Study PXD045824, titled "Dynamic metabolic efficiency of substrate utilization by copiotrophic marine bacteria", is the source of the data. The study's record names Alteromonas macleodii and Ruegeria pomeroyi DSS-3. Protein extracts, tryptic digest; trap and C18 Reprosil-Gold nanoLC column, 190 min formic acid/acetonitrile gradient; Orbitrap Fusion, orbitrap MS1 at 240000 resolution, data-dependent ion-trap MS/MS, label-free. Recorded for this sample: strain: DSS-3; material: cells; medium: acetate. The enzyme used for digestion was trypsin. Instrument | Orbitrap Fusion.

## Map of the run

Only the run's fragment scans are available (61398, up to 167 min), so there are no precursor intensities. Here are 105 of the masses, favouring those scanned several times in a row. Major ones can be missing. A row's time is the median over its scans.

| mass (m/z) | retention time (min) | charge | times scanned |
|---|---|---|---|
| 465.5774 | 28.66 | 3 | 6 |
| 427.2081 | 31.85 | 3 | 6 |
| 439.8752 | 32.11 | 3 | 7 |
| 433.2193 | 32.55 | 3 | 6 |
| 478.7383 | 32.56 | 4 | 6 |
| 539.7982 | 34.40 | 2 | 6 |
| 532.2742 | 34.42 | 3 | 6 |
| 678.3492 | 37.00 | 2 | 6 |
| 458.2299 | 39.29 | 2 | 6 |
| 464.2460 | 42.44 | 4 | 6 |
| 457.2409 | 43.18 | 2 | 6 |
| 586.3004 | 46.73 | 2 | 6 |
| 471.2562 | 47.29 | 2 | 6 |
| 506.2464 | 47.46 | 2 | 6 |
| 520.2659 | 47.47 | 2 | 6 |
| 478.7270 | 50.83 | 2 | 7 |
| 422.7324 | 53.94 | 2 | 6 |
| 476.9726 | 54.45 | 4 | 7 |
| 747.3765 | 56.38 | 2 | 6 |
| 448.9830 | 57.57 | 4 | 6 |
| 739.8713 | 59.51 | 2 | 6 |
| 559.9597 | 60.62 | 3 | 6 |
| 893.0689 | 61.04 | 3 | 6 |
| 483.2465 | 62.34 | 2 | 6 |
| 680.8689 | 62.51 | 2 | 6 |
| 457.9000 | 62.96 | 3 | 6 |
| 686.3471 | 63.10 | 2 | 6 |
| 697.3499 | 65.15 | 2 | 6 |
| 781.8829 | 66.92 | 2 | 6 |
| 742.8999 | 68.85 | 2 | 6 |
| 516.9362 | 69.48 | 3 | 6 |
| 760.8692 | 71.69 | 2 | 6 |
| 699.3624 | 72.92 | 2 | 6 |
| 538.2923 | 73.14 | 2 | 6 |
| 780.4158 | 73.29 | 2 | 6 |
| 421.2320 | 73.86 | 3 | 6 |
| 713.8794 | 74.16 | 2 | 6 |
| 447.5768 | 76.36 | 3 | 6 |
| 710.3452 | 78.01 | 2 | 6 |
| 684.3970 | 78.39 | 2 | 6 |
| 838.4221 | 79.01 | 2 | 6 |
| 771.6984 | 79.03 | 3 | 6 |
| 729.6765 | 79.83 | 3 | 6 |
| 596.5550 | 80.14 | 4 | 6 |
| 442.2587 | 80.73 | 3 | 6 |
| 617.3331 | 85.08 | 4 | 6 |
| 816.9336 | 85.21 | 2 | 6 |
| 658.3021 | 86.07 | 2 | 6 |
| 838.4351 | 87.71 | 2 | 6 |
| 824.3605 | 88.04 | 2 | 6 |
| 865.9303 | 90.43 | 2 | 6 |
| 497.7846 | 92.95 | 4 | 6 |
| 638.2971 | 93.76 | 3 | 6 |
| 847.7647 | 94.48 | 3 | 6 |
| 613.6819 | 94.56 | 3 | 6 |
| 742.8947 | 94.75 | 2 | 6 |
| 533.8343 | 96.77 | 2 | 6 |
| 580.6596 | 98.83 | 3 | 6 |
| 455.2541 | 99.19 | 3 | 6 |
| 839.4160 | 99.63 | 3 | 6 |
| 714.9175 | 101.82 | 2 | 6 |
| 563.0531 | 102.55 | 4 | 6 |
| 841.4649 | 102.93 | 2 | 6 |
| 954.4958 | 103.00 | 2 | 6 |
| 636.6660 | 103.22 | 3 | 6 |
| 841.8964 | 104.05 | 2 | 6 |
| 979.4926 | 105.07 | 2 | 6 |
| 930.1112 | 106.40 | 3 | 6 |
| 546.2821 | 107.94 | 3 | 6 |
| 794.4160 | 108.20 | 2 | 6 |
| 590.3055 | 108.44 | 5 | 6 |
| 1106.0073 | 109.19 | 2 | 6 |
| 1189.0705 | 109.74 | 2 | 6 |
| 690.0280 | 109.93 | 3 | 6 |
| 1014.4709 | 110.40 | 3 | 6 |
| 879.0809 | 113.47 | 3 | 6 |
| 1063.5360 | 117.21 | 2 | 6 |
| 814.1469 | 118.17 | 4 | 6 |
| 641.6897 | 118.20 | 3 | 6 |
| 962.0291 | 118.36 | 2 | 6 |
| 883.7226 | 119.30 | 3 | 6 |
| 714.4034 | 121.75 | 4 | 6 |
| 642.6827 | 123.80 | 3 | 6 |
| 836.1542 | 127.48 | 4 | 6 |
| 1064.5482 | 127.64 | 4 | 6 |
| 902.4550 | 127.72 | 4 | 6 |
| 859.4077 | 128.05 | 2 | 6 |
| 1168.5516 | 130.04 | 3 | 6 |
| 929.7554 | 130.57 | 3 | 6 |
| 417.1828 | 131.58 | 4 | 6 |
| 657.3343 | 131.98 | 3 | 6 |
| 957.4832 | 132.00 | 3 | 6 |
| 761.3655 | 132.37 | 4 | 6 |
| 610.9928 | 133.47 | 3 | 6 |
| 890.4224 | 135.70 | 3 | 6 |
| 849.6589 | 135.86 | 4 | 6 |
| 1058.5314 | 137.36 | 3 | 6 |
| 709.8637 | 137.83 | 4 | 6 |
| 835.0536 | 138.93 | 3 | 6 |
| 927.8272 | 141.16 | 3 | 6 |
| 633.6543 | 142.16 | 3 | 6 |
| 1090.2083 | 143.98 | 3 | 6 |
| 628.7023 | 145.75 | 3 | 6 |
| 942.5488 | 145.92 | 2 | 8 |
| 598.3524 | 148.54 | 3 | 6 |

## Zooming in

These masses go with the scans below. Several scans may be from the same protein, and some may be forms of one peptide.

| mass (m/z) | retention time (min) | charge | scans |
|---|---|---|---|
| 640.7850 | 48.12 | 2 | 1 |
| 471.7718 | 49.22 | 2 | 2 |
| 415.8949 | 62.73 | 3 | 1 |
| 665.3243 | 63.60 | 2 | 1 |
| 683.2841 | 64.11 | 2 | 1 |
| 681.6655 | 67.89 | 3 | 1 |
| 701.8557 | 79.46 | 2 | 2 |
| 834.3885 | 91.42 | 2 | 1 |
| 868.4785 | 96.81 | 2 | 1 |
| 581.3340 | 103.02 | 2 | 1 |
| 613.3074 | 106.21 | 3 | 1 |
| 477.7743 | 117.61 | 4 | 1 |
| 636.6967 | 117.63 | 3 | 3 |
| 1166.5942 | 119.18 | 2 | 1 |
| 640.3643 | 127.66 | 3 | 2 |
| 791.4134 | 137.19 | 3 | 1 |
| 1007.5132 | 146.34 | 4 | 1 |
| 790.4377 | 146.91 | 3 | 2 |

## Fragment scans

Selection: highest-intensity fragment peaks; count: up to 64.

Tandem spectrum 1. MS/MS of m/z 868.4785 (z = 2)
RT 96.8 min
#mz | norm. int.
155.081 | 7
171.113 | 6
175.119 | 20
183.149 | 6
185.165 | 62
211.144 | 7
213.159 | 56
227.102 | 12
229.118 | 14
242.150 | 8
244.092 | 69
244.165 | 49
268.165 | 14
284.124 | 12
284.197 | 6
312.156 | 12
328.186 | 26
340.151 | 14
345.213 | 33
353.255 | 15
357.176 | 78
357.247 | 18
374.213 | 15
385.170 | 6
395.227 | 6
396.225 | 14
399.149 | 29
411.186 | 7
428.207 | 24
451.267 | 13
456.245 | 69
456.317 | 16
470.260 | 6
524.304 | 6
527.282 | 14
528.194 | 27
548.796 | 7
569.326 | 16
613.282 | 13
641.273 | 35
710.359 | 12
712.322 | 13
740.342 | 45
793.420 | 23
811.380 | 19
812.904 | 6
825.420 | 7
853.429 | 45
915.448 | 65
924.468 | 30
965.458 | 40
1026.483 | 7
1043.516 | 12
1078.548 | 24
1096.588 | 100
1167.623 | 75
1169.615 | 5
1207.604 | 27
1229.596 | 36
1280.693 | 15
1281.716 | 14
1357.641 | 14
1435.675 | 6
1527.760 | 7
Peak identities: 244.165 -> y2 | 357.247 -> y3 | 456.317 -> y4 | 1096.588 -> y10 | 548.796 -> y10^2 | 1167.623 -> y11 | 213.159 -> b2 | 328.186 -> b3 | 456.245 -> b4 | 569.326 -> b5 | 185.165 -> a2 | 284.124 -> PEG internal | 357.176 -> IDQ internal | 399.149 -> PEGD internal | 470.260 -> IDQI internal | 528.194 -> PEGDE internal | 641.273 -> PEGDEI internal
Proposed peptide: VIDQIAPEGDEIVLPK
Probability: 0.99

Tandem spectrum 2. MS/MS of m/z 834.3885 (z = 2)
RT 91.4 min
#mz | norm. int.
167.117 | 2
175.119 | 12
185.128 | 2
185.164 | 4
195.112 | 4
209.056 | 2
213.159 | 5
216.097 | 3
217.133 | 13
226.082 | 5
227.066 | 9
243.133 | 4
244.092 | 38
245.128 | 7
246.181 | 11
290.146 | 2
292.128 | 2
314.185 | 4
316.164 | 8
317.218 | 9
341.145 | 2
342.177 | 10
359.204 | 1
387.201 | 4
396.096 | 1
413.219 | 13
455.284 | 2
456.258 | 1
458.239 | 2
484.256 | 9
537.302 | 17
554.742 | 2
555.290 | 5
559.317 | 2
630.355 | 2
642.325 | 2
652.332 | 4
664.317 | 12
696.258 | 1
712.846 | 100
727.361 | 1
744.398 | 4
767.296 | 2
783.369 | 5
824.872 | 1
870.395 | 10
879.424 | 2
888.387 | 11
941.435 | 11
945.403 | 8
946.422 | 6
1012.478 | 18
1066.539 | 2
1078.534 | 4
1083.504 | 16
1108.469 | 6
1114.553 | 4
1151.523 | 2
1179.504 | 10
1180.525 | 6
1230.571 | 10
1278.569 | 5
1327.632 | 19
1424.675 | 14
Peak identities: 246.181 -> y2 | 317.218 -> y3 | 537.302 -> y5 | 652.332 -> y6 | 783.369 -> y7 | 870.395 -> y8 | 941.435 -> y9 | 1012.478 -> y10 | 1083.504 -> y11 | 1230.571 -> y12 | 1327.632 -> y13 | 664.317 -> y13^2 | 1424.675 -> y14 | 712.846 -> y14^2 | 244.092 -> b2 | 341.145 -> b3 | 226.082 -> b2-H2O | 227.066 -> b2-NH3 | 216.097 -> a2 | 167.117 -> PP-CO internal | 195.112 -> PP internal | 217.133 -> PF-CO internal | 245.128 -> PF internal | 292.128 -> GYA internal | 316.164 -> PFA internal | 387.201 -> PFAA internal | 413.219 -> PPFA internal | 458.239 -> PFAAA internal | 484.256 -> PPFAA internal | 555.290 -> PPFAAA internal
Proposed peptide: DQPPFAAASMDGYAVK
Probability: 0.99

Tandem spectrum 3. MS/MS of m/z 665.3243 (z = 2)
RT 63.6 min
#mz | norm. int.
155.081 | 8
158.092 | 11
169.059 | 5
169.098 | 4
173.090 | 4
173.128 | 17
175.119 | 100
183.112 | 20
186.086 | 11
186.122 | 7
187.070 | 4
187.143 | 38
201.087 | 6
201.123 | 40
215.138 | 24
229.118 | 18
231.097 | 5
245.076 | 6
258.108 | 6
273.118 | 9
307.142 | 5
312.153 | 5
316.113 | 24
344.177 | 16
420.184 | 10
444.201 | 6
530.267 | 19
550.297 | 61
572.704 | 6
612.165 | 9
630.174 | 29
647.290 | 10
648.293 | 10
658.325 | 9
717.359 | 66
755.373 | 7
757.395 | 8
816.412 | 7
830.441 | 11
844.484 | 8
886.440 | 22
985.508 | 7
Peak identities: none made
Proposed peptide: no confident match
Some peaks fit a peptide that may have been co-isolated: TLEVEVQGPGSGR, 2+, precursor 664.84. Ions: 175.119 -> y1 | 215.138 -> b2 | 530.267 -> y6 | 658.325 -> y7 | 757.395 -> y8 | 886.440 -> y9 | 985.508 -> y10

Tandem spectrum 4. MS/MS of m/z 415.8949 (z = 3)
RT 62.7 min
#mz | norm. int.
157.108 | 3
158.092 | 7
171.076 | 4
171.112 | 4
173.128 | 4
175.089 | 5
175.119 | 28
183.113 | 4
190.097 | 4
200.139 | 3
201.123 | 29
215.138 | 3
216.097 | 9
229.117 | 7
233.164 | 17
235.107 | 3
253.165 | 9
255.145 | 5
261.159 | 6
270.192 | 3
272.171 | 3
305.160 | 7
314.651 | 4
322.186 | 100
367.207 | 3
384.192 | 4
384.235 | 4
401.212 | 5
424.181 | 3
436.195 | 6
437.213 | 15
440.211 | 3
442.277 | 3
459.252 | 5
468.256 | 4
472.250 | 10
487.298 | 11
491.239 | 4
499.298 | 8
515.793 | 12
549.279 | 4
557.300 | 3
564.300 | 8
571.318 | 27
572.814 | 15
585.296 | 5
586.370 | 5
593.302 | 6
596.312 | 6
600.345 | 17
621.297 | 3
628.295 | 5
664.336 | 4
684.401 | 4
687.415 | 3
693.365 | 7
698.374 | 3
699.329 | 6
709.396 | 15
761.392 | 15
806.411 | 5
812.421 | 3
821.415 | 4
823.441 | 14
Peak identities: 175.119 -> y1 | 322.186 -> y2 | 437.213 -> y3 | 593.302 -> y5 | 664.336 -> y6 | 761.392 -> y7 | 459.252 -> y8^2 | 515.793 -> y9^2 | 572.814 -> y10^2 | 216.097 -> b2 | 157.108 -> y1-H2O | 158.092 -> y1-NH3 | 305.160 -> y2-NH3 | 564.300 -> y10-NH3^2 | 468.256 -> b4-NH3 | 693.365 -> b7-NH3 | 270.192 -> IR internal | 384.235 -> NIR internal | 440.211 -> PAGVD internal
Proposed peptide: TNIRPAGVDFR
Probability: 0.99

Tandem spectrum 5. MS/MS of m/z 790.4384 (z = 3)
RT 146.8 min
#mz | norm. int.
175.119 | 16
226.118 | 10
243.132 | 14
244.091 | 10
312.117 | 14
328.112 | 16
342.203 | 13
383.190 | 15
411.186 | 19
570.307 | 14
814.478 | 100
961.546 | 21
Peak identities: 175.119 -> y1 | 814.478 -> y8 | 961.546 -> y9 | 243.132 -> b2 | 328.112 -> PDD internal | 342.203 -> LDL internal
Proposed peptide: LELDLVPDDVVSLFPLASVTAR
Probability: 0.60

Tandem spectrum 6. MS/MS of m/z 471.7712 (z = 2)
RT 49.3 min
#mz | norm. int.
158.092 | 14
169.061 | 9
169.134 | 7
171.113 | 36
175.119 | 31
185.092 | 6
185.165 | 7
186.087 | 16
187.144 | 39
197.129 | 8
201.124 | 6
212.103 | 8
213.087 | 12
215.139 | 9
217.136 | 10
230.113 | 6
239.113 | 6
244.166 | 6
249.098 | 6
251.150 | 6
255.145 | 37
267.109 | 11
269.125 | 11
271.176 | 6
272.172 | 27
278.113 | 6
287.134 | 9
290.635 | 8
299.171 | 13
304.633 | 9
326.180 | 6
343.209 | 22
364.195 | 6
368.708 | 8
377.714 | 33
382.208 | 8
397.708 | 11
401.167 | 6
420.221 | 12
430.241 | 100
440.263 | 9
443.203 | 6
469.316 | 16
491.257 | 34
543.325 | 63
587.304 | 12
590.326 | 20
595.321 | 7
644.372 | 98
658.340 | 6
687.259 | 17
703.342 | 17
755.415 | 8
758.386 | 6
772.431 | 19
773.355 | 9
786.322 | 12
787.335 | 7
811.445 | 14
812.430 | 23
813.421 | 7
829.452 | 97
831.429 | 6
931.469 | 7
Peak identities: 175.119 -> y1 | 272.172 -> y2 | 343.209 -> y3 | 430.241 -> y4 | 543.325 -> y5 | 644.372 -> y6 | 772.431 -> y7 | 829.452 -> y8 | 171.113 -> b2 | 299.171 -> b3 | 158.092 -> y1-NH3 | 255.145 -> y2-NH3 | 326.180 -> y3-NH3 | 377.714 -> y7-H2O^2 | 811.445 -> y8-H2O | 812.430 -> y8-NH3 | 382.208 -> b4-H2O | 271.176 -> a3 | 186.087 -> GQ internal | 187.144 -> TL-CO internal | 197.129 -> TL-H2O internal | 201.124 -> LS internal | 212.103 -> QT-H2O internal | 215.139 -> TL internal | 230.113 -> QT internal | 269.125 -> GQT-H2O internal | 287.134 -> GQT internal
Proposed peptide: IGQTLSAPR
Probability: 0.99

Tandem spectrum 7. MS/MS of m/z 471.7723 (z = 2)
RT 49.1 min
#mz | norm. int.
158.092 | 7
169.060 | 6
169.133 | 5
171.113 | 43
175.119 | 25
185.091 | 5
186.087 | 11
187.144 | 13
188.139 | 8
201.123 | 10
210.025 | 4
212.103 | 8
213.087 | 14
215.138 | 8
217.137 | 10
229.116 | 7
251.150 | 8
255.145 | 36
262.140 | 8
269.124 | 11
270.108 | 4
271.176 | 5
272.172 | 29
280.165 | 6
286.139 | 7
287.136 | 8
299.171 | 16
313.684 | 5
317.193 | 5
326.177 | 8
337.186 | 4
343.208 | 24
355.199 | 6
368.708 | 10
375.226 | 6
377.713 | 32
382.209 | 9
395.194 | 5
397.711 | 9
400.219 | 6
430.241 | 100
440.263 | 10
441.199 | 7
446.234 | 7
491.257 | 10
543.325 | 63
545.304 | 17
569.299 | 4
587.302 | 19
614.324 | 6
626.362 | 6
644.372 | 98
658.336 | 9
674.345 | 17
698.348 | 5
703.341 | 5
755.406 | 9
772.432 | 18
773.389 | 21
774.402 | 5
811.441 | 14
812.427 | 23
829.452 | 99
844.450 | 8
The same precursor as scan 6 and at about the same time. Recurring here: that scan's y1, y2, y3, y4, y5, y6, y7 and y8.
Peak identities: 175.119 -> y1 | 272.172 -> y2 | 343.208 -> y3 | 430.241 -> y4 | 543.325 -> y5 | 644.372 -> y6 | 772.432 -> y7 | 829.452 -> y8 | 171.113 -> b2 | 299.171 -> b3 | 400.219 -> b4 | 158.092 -> y1-NH3 | 255.145 -> y2-NH3 | 626.362 -> y6-H2O | 313.684 -> y6-H2O^2 | 755.406 -> y7-NH3 | 377.713 -> y7-H2O^2 | 811.441 -> y8-H2O | 812.427 -> y8-NH3 | 382.209 -> b4-H2O | 271.176 -> a3 | 186.087 -> GQ internal | 187.144 -> TL-CO internal | 201.123 -> LS internal | 215.138 -> TL internal | 269.124 -> GQT-H2O internal | 287.136 -> GQT internal
Proposed peptide: IGQTLSAPR
Probability: 0.99

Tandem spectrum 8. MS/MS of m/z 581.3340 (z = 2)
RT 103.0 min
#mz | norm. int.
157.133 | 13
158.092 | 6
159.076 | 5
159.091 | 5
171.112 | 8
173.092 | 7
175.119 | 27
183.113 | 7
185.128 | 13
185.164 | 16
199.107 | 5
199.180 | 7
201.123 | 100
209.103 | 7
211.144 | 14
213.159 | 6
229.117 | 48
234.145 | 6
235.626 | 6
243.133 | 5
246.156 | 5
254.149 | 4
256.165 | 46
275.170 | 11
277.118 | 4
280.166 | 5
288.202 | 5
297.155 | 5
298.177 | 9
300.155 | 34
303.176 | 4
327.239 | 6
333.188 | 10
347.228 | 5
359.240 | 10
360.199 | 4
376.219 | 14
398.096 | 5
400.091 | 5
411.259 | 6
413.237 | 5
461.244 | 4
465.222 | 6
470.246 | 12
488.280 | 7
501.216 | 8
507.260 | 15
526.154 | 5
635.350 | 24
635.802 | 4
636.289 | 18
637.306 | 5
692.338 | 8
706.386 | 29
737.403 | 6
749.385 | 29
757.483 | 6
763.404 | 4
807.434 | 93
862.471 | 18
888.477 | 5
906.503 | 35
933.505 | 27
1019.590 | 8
Peak identities: 175.119 -> y1 | 246.156 -> y2 | 359.240 -> y3 | 488.280 -> y4 | 635.350 -> y5 | 706.386 -> y6 | 807.434 -> y7 | 906.503 -> y8 | 1019.590 -> y9 | 256.165 -> b3 | 158.092 -> y1-NH3
Proposed peptide: AALVTAFELAR
Probability: 0.99
Another precursor seems to contribute: DIALLEMTGAK, 2+, precursor 581.31. Ions: 229.117 -> b2 | 275.170 -> y3 | 300.155 -> b3 | 376.219 -> y4 | 413.237 -> b4 | 507.260 -> y5 | 749.385 -> y7 | 862.471 -> y8 | 933.505 -> y9

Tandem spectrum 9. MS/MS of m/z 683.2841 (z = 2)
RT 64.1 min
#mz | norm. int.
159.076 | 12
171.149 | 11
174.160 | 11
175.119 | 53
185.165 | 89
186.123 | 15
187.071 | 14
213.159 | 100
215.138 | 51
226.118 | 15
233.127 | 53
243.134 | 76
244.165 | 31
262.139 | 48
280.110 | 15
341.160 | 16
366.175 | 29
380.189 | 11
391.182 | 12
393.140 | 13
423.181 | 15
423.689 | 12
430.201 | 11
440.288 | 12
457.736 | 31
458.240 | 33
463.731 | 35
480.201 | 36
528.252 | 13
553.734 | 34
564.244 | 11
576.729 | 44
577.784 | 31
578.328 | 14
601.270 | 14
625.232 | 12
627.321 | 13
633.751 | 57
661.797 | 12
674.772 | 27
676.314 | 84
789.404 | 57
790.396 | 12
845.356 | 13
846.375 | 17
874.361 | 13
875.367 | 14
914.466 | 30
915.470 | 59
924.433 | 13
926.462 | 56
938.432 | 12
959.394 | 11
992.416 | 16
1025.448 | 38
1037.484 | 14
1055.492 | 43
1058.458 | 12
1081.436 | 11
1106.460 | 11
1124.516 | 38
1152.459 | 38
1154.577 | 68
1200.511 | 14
Peak identities: none made
Proposed peptide: unassigned
Some peaks fit a peptide that may have been co-isolated: IVVEHLGVEEDK, 2+, precursor 683.86. Ions: 213.159 -> b2 | 262.139 -> y2 | 391.182 -> y3 | 578.328 -> b5 | 676.314 -> y6 | 789.404 -> y7 | 926.462 -> y8 | 1154.577 -> y10

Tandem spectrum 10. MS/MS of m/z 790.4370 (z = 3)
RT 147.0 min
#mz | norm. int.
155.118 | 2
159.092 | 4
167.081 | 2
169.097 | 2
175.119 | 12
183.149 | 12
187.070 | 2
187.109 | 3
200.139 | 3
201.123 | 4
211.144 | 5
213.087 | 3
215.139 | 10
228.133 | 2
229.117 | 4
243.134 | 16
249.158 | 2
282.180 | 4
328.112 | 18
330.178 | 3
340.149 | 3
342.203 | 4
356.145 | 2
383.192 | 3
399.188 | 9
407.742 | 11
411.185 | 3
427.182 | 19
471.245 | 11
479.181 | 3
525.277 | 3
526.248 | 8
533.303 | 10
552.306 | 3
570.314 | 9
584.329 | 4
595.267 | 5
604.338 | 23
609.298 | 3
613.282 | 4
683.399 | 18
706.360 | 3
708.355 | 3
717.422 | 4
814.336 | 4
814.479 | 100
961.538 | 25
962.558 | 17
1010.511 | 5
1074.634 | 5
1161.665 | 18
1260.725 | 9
Peak identities: 175.119 -> y1 | 533.303 -> y5 | 604.338 -> y6 | 717.422 -> y7 | 814.479 -> y8 | 407.742 -> y8^2 | 961.538 -> y9 | 1074.634 -> y10 | 1161.665 -> y11 | 1260.725 -> y12 | 243.134 -> b2 | 471.245 -> b4 | 584.329 -> b5 | 683.399 -> b6 | 1010.511 -> b9 | 330.178 -> y3-NH3 | 215.139 -> a2 | 169.097 -> VS-H2O internal | 183.149 -> PL-CO internal | 187.109 -> VS internal | 201.123 -> SL internal | 211.144 -> PL internal | 213.087 -> PD internal | 229.117 -> LD internal | 282.180 -> PLA internal | 328.112 -> PDD internal | 342.203 -> LDL internal | 427.182 -> VPDD internal | 526.248 -> PDDVV internal | 613.282 -> PDDVVS internal
Proposed peptide: LELDLVPDDVVSLFPLASVTAR
Probability: 0.99

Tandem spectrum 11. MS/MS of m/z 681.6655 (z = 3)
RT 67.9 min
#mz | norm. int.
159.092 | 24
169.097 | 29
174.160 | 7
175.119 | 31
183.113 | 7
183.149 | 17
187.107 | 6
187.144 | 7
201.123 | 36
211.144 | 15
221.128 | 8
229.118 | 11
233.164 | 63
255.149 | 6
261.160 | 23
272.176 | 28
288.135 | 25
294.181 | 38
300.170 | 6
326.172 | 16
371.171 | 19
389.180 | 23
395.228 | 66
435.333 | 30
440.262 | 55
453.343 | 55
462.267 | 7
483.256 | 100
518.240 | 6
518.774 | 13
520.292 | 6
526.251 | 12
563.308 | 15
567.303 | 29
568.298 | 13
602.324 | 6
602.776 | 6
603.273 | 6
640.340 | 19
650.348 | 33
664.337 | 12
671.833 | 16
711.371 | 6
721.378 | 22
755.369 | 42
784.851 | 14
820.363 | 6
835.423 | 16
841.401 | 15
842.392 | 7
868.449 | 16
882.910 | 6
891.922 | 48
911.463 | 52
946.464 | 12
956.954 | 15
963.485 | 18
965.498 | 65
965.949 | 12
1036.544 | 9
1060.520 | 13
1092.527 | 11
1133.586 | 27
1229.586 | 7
Peak identities: none made
Proposed peptide: unidentified
Some peaks fit a peptide that may have been co-isolated: EVPAPLDAEPPAR, 2+, precursor 681.36. Ions: 175.119 -> y1 | 229.118 -> b2 | 326.172 -> b3 | 440.262 -> y4 | 640.340 -> y6 | 755.369 -> y7 | 868.449 -> y8 | 965.498 -> y9 | 1036.544 -> y10

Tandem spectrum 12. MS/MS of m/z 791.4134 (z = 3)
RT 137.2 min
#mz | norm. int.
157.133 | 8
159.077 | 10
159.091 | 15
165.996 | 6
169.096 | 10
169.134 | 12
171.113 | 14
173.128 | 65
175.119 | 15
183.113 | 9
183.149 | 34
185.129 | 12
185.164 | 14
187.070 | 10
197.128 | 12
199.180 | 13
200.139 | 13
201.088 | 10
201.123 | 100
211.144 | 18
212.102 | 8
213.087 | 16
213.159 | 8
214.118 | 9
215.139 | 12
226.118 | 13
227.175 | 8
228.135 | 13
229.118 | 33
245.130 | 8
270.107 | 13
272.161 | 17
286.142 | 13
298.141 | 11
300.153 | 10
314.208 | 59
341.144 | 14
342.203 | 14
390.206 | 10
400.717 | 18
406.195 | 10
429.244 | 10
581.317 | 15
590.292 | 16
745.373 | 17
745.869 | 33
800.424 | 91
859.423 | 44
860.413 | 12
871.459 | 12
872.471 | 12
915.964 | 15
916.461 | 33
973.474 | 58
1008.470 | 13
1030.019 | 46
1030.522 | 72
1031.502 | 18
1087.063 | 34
Peak identities: 175.119 -> y1 | 390.206 -> y4 | 590.292 -> y6 | 800.424 -> y8 | 400.717 -> y8^2 | 871.459 -> y9 | 745.373 -> y15^2 | 859.423 -> y17^2 | 915.964 -> y18^2 | 973.474 -> y19^2 | 1030.019 -> y20^2 | 201.123 -> b2 | 314.208 -> b3 | 183.113 -> b2-H2O | 173.128 -> a2 | 157.133 -> LA-CO internal | 159.077 -> SA internal | 169.096 -> AP internal | 171.113 -> LG internal | 183.149 -> PL-CO internal | 185.129 -> LA internal | 185.164 -> LV-CO internal | 199.180 -> LL-CO internal | 201.088 -> EA internal | 211.144 -> PL internal | 213.159 -> LV internal | 227.175 -> LL internal | 229.118 -> LD internal | 298.141 -> EAP internal | 342.203 -> LLD internal | 916.461 -> y18^2 13C | 1030.522 -> y20^2 13C
Proposed peptide: SLLLDLVEPLGAEEAPLAESAGR with a sodium ion in place of a proton (+21.982 Da) (unlocalised)
Probability: 0.90

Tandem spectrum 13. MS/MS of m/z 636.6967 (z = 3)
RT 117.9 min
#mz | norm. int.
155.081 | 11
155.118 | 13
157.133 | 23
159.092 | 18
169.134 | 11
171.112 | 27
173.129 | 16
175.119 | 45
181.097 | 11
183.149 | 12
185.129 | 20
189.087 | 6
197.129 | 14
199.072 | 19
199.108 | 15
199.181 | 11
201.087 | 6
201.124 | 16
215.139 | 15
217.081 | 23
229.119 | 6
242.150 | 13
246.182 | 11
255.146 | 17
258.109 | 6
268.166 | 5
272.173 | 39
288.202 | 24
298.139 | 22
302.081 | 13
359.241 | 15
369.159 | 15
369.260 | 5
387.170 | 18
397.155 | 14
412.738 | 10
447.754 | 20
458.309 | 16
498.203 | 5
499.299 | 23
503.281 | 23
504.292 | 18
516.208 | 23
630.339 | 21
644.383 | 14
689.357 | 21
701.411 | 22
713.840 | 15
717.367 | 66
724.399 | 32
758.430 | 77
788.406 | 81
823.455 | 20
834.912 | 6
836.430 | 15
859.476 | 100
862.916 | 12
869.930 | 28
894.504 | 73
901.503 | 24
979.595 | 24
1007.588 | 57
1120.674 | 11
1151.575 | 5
Peak identities: 175.119 -> y1 | 272.173 -> y2 | 499.299 -> y4 | 630.339 -> y5 | 717.367 -> y6 | 788.406 -> y7 | 901.503 -> y8 | 369.260 -> b3 | 724.399 -> b6 | 823.455 -> b7 | 894.504 -> b8 | 447.754 -> b8^2 | 1007.588 -> b9 | 504.292 -> b9^2 | 1120.674 -> b10 | 255.146 -> y2-NH3 | 979.595 -> a9
Proposed peptide: VLRPEEVALLASMNIPR
Probability: 0.90

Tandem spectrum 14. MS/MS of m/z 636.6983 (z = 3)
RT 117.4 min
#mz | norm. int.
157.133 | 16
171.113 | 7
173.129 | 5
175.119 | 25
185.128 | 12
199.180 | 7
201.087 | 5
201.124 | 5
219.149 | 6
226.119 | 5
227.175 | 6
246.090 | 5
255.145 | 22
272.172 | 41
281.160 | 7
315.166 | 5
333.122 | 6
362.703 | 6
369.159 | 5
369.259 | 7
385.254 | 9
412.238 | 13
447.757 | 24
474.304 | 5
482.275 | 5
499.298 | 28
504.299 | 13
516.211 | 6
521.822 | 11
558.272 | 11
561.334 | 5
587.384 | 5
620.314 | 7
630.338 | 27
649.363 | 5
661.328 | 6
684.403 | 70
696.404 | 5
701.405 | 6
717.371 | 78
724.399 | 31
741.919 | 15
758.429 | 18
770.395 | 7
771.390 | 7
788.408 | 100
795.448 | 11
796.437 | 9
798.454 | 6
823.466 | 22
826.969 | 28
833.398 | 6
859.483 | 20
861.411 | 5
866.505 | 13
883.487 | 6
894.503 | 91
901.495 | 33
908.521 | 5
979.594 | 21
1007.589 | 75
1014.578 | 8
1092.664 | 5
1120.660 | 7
The same precursor as scan 13. Recurring here: that scan's b9^2, y1, y2, y4, y5, y6, y7 and y8.
Peak identities: 175.119 -> y1 | 272.172 -> y2 | 385.254 -> y3 | 499.298 -> y4 | 630.338 -> y5 | 717.371 -> y6 | 788.408 -> y7 | 901.495 -> y8 | 1014.578 -> y9 | 369.259 -> b3 | 724.399 -> b6 | 362.703 -> b6^2 | 823.466 -> b7 | 412.238 -> b7^2 | 894.503 -> b8 | 447.757 -> b8^2 | 1007.589 -> b9 | 504.299 -> b9^2 | 255.145 -> y2-NH3 | 482.275 -> y4-NH3 | 770.395 -> y7-H2O | 883.487 -> y8-H2O | 696.404 -> a6 | 866.505 -> a8 | 979.594 -> a9 | 157.133 -> AL-CO internal | 171.113 -> VA internal | 185.128 -> AL internal | 199.180 -> LL-CO internal | 227.175 -> LL internal | 246.090 -> MN internal | 333.122 -> SMN internal
Proposed peptide: VLRPEEVALLASMNIPR
Probability: 0.85
Competing matches: ILRPEDVALLASMNIPR (confidence 0.15)
More than one peptide fits the precursor and some of the fragments.

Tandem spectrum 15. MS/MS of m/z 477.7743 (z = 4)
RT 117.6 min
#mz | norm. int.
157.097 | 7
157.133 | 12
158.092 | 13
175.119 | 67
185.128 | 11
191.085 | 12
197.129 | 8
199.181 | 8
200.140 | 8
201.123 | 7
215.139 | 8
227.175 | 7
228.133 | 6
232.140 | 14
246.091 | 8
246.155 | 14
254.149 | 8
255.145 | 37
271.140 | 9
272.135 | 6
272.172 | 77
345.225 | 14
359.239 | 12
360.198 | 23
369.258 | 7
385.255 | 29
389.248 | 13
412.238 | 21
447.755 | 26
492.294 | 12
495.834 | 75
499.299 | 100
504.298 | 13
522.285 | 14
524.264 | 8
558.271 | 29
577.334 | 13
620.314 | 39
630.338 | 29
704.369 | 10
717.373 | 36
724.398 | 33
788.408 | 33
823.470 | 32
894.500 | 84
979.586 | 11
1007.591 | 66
The same neutral mass as scan 13, in a different charge state and at about the same time. The peaks in common include scan 13's b9, b9^2, y1, y2, y4, y5, y6 and y7.
Peak identities: 175.119 -> y1 | 272.172 -> y2 | 385.255 -> y3 | 499.299 -> y4 | 630.338 -> y5 | 717.373 -> y6 | 788.408 -> y7 | 369.258 -> b3 | 724.398 -> b6 | 823.470 -> b7 | 412.238 -> b7^2 | 894.500 -> b8 | 447.755 -> b8^2 | 1007.591 -> b9 | 504.298 -> b9^2 | 158.092 -> y1-NH3 | 255.145 -> y2-NH3 | 157.133 -> AL-CO internal | 185.128 -> AL internal | 199.181 -> LL-CO internal | 200.140 -> NI-CO internal | 227.175 -> LL internal | 228.133 -> NI internal | 246.091 -> MN internal
Proposed peptide: VLRPEEVALLASMNIPR
Probability: 0.85
Competing matches: ILRPEDVALLASMNIPR (confidence 0.15)
More than one peptide fits the precursor and some of the fragments.

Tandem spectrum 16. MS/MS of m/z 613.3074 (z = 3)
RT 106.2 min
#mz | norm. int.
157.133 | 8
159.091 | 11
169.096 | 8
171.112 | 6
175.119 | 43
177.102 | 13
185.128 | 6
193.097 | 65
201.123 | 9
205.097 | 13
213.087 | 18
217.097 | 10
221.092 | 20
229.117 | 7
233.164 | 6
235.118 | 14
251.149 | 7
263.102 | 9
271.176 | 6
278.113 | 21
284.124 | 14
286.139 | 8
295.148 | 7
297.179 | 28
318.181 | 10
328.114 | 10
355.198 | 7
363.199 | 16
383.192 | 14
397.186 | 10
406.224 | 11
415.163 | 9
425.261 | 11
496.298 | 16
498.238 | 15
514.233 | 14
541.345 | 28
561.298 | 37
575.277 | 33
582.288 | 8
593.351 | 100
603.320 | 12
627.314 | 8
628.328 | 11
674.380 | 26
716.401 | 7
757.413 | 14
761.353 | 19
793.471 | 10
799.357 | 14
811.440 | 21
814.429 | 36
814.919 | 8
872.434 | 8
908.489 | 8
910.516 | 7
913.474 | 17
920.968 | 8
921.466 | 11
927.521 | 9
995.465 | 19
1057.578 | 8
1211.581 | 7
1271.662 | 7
Peak identities: 175.119 -> y1 | 425.261 -> y3 | 496.298 -> y4 | 593.351 -> y5 | 297.179 -> y5^2 | 793.471 -> y7 | 908.489 -> y8 | 1211.581 -> y11 | 415.163 -> b4 | 514.233 -> b5 | 627.314 -> b6 | 799.357 -> b8 | 295.148 -> y2-NH3 | 284.124 -> PDA internal | 286.139 -> DAV internal | 383.192 -> PDAV internal
Proposed peptide: MPDAVIGDMDSLPALHR
Probability: 0.90
Another precursor seems to contribute: GYGFIAPDDGGKDVFVHISAVER, 4+, precursor 613.06. Ions: 221.092 -> b2 | 278.113 -> b3 | 561.298 -> y5 | 674.380 -> y6 | 811.440 -> y7 | 1057.578 -> y9

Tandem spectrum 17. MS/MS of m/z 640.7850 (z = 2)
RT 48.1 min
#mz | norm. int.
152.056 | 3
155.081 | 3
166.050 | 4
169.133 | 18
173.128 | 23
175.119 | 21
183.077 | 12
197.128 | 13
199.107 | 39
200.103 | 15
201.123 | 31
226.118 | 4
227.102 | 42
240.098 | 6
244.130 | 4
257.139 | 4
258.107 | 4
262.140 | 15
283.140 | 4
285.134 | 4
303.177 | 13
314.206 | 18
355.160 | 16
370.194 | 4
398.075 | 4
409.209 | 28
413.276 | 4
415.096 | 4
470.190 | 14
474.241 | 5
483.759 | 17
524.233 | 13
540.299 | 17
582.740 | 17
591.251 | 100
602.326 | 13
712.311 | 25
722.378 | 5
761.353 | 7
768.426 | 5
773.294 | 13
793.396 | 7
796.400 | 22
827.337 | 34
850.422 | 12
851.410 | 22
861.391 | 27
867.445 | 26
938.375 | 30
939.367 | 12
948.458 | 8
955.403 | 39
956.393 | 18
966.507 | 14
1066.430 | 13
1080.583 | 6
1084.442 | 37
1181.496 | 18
Peak identities: 262.140 -> y2 | 409.209 -> y3 | 524.233 -> y4 | 712.311 -> y6 | 827.337 -> y7 | 955.403 -> y8 | 1084.442 -> y9 | 1181.496 -> y10 | 591.251 -> y10^2 | 197.128 -> b2 | 244.130 -> y2-H2O | 938.375 -> y8-NH3 | 1066.430 -> y9-H2O | 582.740 -> y10-NH3^2 | 169.133 -> a2 | 199.107 -> PE-CO internal | 227.102 -> PE internal | 240.098 -> EQ-H2O internal | 258.107 -> EQ internal | 355.160 -> PEQ internal | 470.190 -> PEQD internal
Proposed peptide: VPEQDSTDFDK
Probability: 0.99
Another precursor seems to contribute: TVIVAGHGAEAVR, 2+, precursor 640.36. Ions: 175.119 -> y1 | 201.123 -> b2 | 314.206 -> b3 | 413.276 -> b4 | 602.326 -> y6 | 796.400 -> y8 | 867.445 -> y9 | 966.507 -> y10

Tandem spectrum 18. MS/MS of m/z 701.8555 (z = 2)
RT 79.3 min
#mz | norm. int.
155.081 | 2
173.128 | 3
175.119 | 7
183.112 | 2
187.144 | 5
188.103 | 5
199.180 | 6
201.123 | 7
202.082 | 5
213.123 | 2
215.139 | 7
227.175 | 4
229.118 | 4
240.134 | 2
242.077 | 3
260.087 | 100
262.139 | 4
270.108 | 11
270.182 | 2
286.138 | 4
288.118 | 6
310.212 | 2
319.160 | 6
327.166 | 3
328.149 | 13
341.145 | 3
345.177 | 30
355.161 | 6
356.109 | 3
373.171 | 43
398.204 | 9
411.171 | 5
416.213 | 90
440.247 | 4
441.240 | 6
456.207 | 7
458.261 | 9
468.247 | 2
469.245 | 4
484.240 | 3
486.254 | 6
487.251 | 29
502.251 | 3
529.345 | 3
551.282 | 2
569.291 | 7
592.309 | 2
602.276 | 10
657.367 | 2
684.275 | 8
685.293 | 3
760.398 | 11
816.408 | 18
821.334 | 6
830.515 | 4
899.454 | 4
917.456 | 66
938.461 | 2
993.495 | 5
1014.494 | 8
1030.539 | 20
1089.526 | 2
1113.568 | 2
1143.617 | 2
Peak identities: 262.139 -> y2 | 319.160 -> y3 | 416.213 -> y4 | 487.251 -> y5 | 602.276 -> y6 | 816.408 -> y8 | 917.456 -> y9 | 1030.539 -> y10 | 1143.617 -> y11 | 260.087 -> b3 | 373.171 -> b4 | 486.254 -> b5 | 398.204 -> y4-H2O | 469.245 -> y5-H2O | 242.077 -> b3-H2O | 355.161 -> b4-H2O | 468.247 -> b5-H2O | 569.291 -> b6-H2O | 345.177 -> a4 | 458.261 -> a5 | 155.081 -> PG internal | 187.144 -> IT-CO internal | 199.180 -> LI-CO internal | 201.123 -> DL-CO internal | 215.139 -> IT internal | 227.175 -> LI internal | 229.118 -> DL internal | 270.108 -> PGD internal | 286.138 -> GDL internal | 288.118 -> TDA internal | 341.145 -> DAPG internal
Proposed peptide: SGDLITITDAPGDK
Probability: 0.99

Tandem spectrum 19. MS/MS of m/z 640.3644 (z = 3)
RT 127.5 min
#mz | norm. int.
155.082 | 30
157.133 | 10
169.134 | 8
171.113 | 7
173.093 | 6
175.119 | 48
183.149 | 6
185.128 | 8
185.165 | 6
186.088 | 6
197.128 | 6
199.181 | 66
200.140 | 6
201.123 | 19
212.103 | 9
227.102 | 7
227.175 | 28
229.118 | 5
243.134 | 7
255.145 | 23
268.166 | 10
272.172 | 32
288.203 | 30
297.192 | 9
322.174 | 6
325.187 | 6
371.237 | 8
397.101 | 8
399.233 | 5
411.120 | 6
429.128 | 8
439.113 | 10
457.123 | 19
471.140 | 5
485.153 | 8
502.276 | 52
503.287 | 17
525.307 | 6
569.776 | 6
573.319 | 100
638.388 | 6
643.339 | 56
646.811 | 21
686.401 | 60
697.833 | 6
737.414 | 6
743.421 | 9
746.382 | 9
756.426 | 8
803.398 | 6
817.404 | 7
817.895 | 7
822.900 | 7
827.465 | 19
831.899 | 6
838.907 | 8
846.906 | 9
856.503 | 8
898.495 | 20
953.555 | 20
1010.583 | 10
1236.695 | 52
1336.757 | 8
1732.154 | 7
Peak identities: 175.119 -> y1 | 272.172 -> y2 | 371.237 -> y3 | 502.276 -> y4 | 573.319 -> y5 | 686.401 -> y6 | 856.503 -> y8 | 953.555 -> y9 | 1010.583 -> y10 | 173.093 -> b2 | 525.307 -> b6 | 638.388 -> b7 | 255.145 -> y2-NH3 | 243.134 -> y4-NH3^2 | 155.082 -> b2-H2O | 212.103 -> b3-H2O | 157.133 -> LA-CO internal | 169.134 -> PV-CO internal | 171.113 -> GL internal | 185.128 -> LA internal | 197.128 -> PV internal | 199.181 -> LL-CO internal | 227.175 -> LL internal | 268.166 -> PGL internal | 325.187 -> GPGL internal
Proposed peptide: ATGPVVIEAAGPGLLAMVPR
Probability: 0.99

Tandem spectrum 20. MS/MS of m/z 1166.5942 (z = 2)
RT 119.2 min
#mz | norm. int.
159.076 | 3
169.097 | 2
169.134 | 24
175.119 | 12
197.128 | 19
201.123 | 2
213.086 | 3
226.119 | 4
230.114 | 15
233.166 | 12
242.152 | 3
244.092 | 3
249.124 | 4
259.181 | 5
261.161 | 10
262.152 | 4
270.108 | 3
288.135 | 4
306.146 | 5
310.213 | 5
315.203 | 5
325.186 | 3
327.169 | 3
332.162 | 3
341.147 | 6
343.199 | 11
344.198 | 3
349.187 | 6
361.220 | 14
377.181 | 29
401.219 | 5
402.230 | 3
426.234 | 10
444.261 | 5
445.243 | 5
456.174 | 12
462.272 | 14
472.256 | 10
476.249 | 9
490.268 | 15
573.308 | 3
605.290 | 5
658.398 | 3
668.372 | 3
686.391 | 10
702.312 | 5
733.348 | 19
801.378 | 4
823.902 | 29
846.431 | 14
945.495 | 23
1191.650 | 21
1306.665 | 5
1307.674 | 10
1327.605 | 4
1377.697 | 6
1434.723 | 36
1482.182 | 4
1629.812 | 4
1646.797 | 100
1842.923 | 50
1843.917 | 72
Peak identities: 175.119 -> y1 | 262.152 -> y2 | 361.220 -> y3 | 476.249 -> y4 | 605.290 -> y5 | 733.348 -> y6 | 846.431 -> y7 | 945.495 -> y8 | 1191.650 -> y10 | 1306.665 -> y11 | 1377.697 -> y12 | 1434.723 -> y13 | 1646.797 -> y15 | 823.902 -> y15^2 | 1842.923 -> y17 | 261.161 -> b2 | 490.268 -> b5 | 686.391 -> b7 | 344.198 -> b3-H2O | 401.219 -> b4-H2O | 472.256 -> b5-H2O | 668.372 -> b7-H2O | 233.166 -> a2 | 462.272 -> a5 | 159.076 -> TG internal | 169.097 -> AP internal | 169.134 -> PV-CO internal | 197.128 -> PV internal | 213.086 -> PD internal | 226.119 -> GAP internal | 230.114 -> TGA internal | 242.152 -> IQ internal | 244.092 -> DGA internal | 249.124 -> FT internal | 270.108 -> PDG internal | 288.135 -> FTG-H2O internal | 306.146 -> FTG internal | 325.186 -> GAPV internal | 327.169 -> TGAP internal | 341.147 -> PDGA internal | 377.181 -> FTGA internal | 456.174 -> PDGAD internal | 1843.917 -> y17 13C
Proposed peptide: IFTGAPVPDGADFVVIQEDVSR
Probability: 0.99

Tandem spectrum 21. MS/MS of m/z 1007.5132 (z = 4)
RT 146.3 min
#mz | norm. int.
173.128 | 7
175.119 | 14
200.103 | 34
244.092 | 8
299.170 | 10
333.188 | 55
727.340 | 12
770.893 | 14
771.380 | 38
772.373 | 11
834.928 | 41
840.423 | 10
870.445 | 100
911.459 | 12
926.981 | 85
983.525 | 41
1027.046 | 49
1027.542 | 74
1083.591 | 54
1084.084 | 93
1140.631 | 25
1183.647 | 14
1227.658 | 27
Peak identities: 175.119 -> y1 | 333.188 -> y3 | 770.893 -> y14^2 | 834.928 -> y15^2 | 870.445 -> y16^2 | 926.981 -> y17^2 | 983.525 -> y18^2 | 1027.046 -> y19^2 | 1083.591 -> y20^2 | 1183.647 -> y22^2 | 200.103 -> b2 | 299.170 -> b3 | 727.340 -> b7 | 840.423 -> b8 | 911.459 -> b9 | 244.092 -> EN internal | 1027.542 -> y19^2 13C | 1084.084 -> y20^2 13C
Proposed peptide: AQVENGQIATFGDQDSSLLSILAQANALLMRPPEDSAR
Probability: 0.90

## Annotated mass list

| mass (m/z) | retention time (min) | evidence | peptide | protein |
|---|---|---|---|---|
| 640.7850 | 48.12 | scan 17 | VPEQDSTDFDK | Thiamine diphosphokinase (Q5LTU1) |
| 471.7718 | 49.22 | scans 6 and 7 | IGQTLSAPR | moaA |
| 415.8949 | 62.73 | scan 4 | TNIRPAGVDFR | moaA |
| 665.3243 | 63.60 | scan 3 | unlabelled | - |
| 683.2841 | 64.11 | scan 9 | unlabelled | - |
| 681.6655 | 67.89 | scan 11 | unlabelled | - |
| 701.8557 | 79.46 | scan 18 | SGDLITITDAPGDK | moaA |
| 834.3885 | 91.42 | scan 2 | DQPPFAAASMDGYAVK | moaA |
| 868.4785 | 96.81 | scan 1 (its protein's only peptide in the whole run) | VIDQIAPEGDEIVLPK | Isochorismatase family protein (Q5LSE0) (rests on one peptide) |
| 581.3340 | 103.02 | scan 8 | AALVTAFELAR | moaA |
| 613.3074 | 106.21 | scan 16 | MPDAVIGDMDSLPALHR | Thiamine diphosphokinase (Q5LTU1) |
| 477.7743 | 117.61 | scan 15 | VLRPEEVALLASMNIPR | moaA |
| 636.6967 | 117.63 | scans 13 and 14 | VLRPEEVALLASMNIPR | moaA |
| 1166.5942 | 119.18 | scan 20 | IFTGAPVPDGADFVVIQEDVSR | moaA |
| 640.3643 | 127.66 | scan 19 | ATGPVVIEAAGPGLLAMVPR | Thiamine diphosphokinase (Q5LTU1) |
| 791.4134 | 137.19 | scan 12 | SLLLDLVEPLGAEEAPLAESAGR with a sodium ion in place of a proton (+21.982 Da) (unlocalised) | moaA |
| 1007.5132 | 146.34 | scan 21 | AQVENGQIATFGDQDSSLLSILAQANALLMRPPEDSAR | moaA |
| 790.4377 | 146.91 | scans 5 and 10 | LELDLVPDDVVSLFPLASVTAR | Thiamine diphosphokinase (Q5LTU1) |

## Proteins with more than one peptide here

- Scans 2, 4, 6, 7, 8, 12, 13, 14, 15, 18, 20 and 21: 9 peptides of Molybdopterin molybdenumtransferase (moaA, Q5LRH5). These scans cover residues 9-31, 42-57, 91-163, 223-233 and 341-378 of its 389 residues.
- Scans 10, 16, 17 and 19: 4 peptides of Thiamine diphosphokinase (SPO1321, Q5LTU1). These scans cover residues 51-67, 78-88, 142-163 and 188-207 of its 230 residues. Scan 5 may belong here too.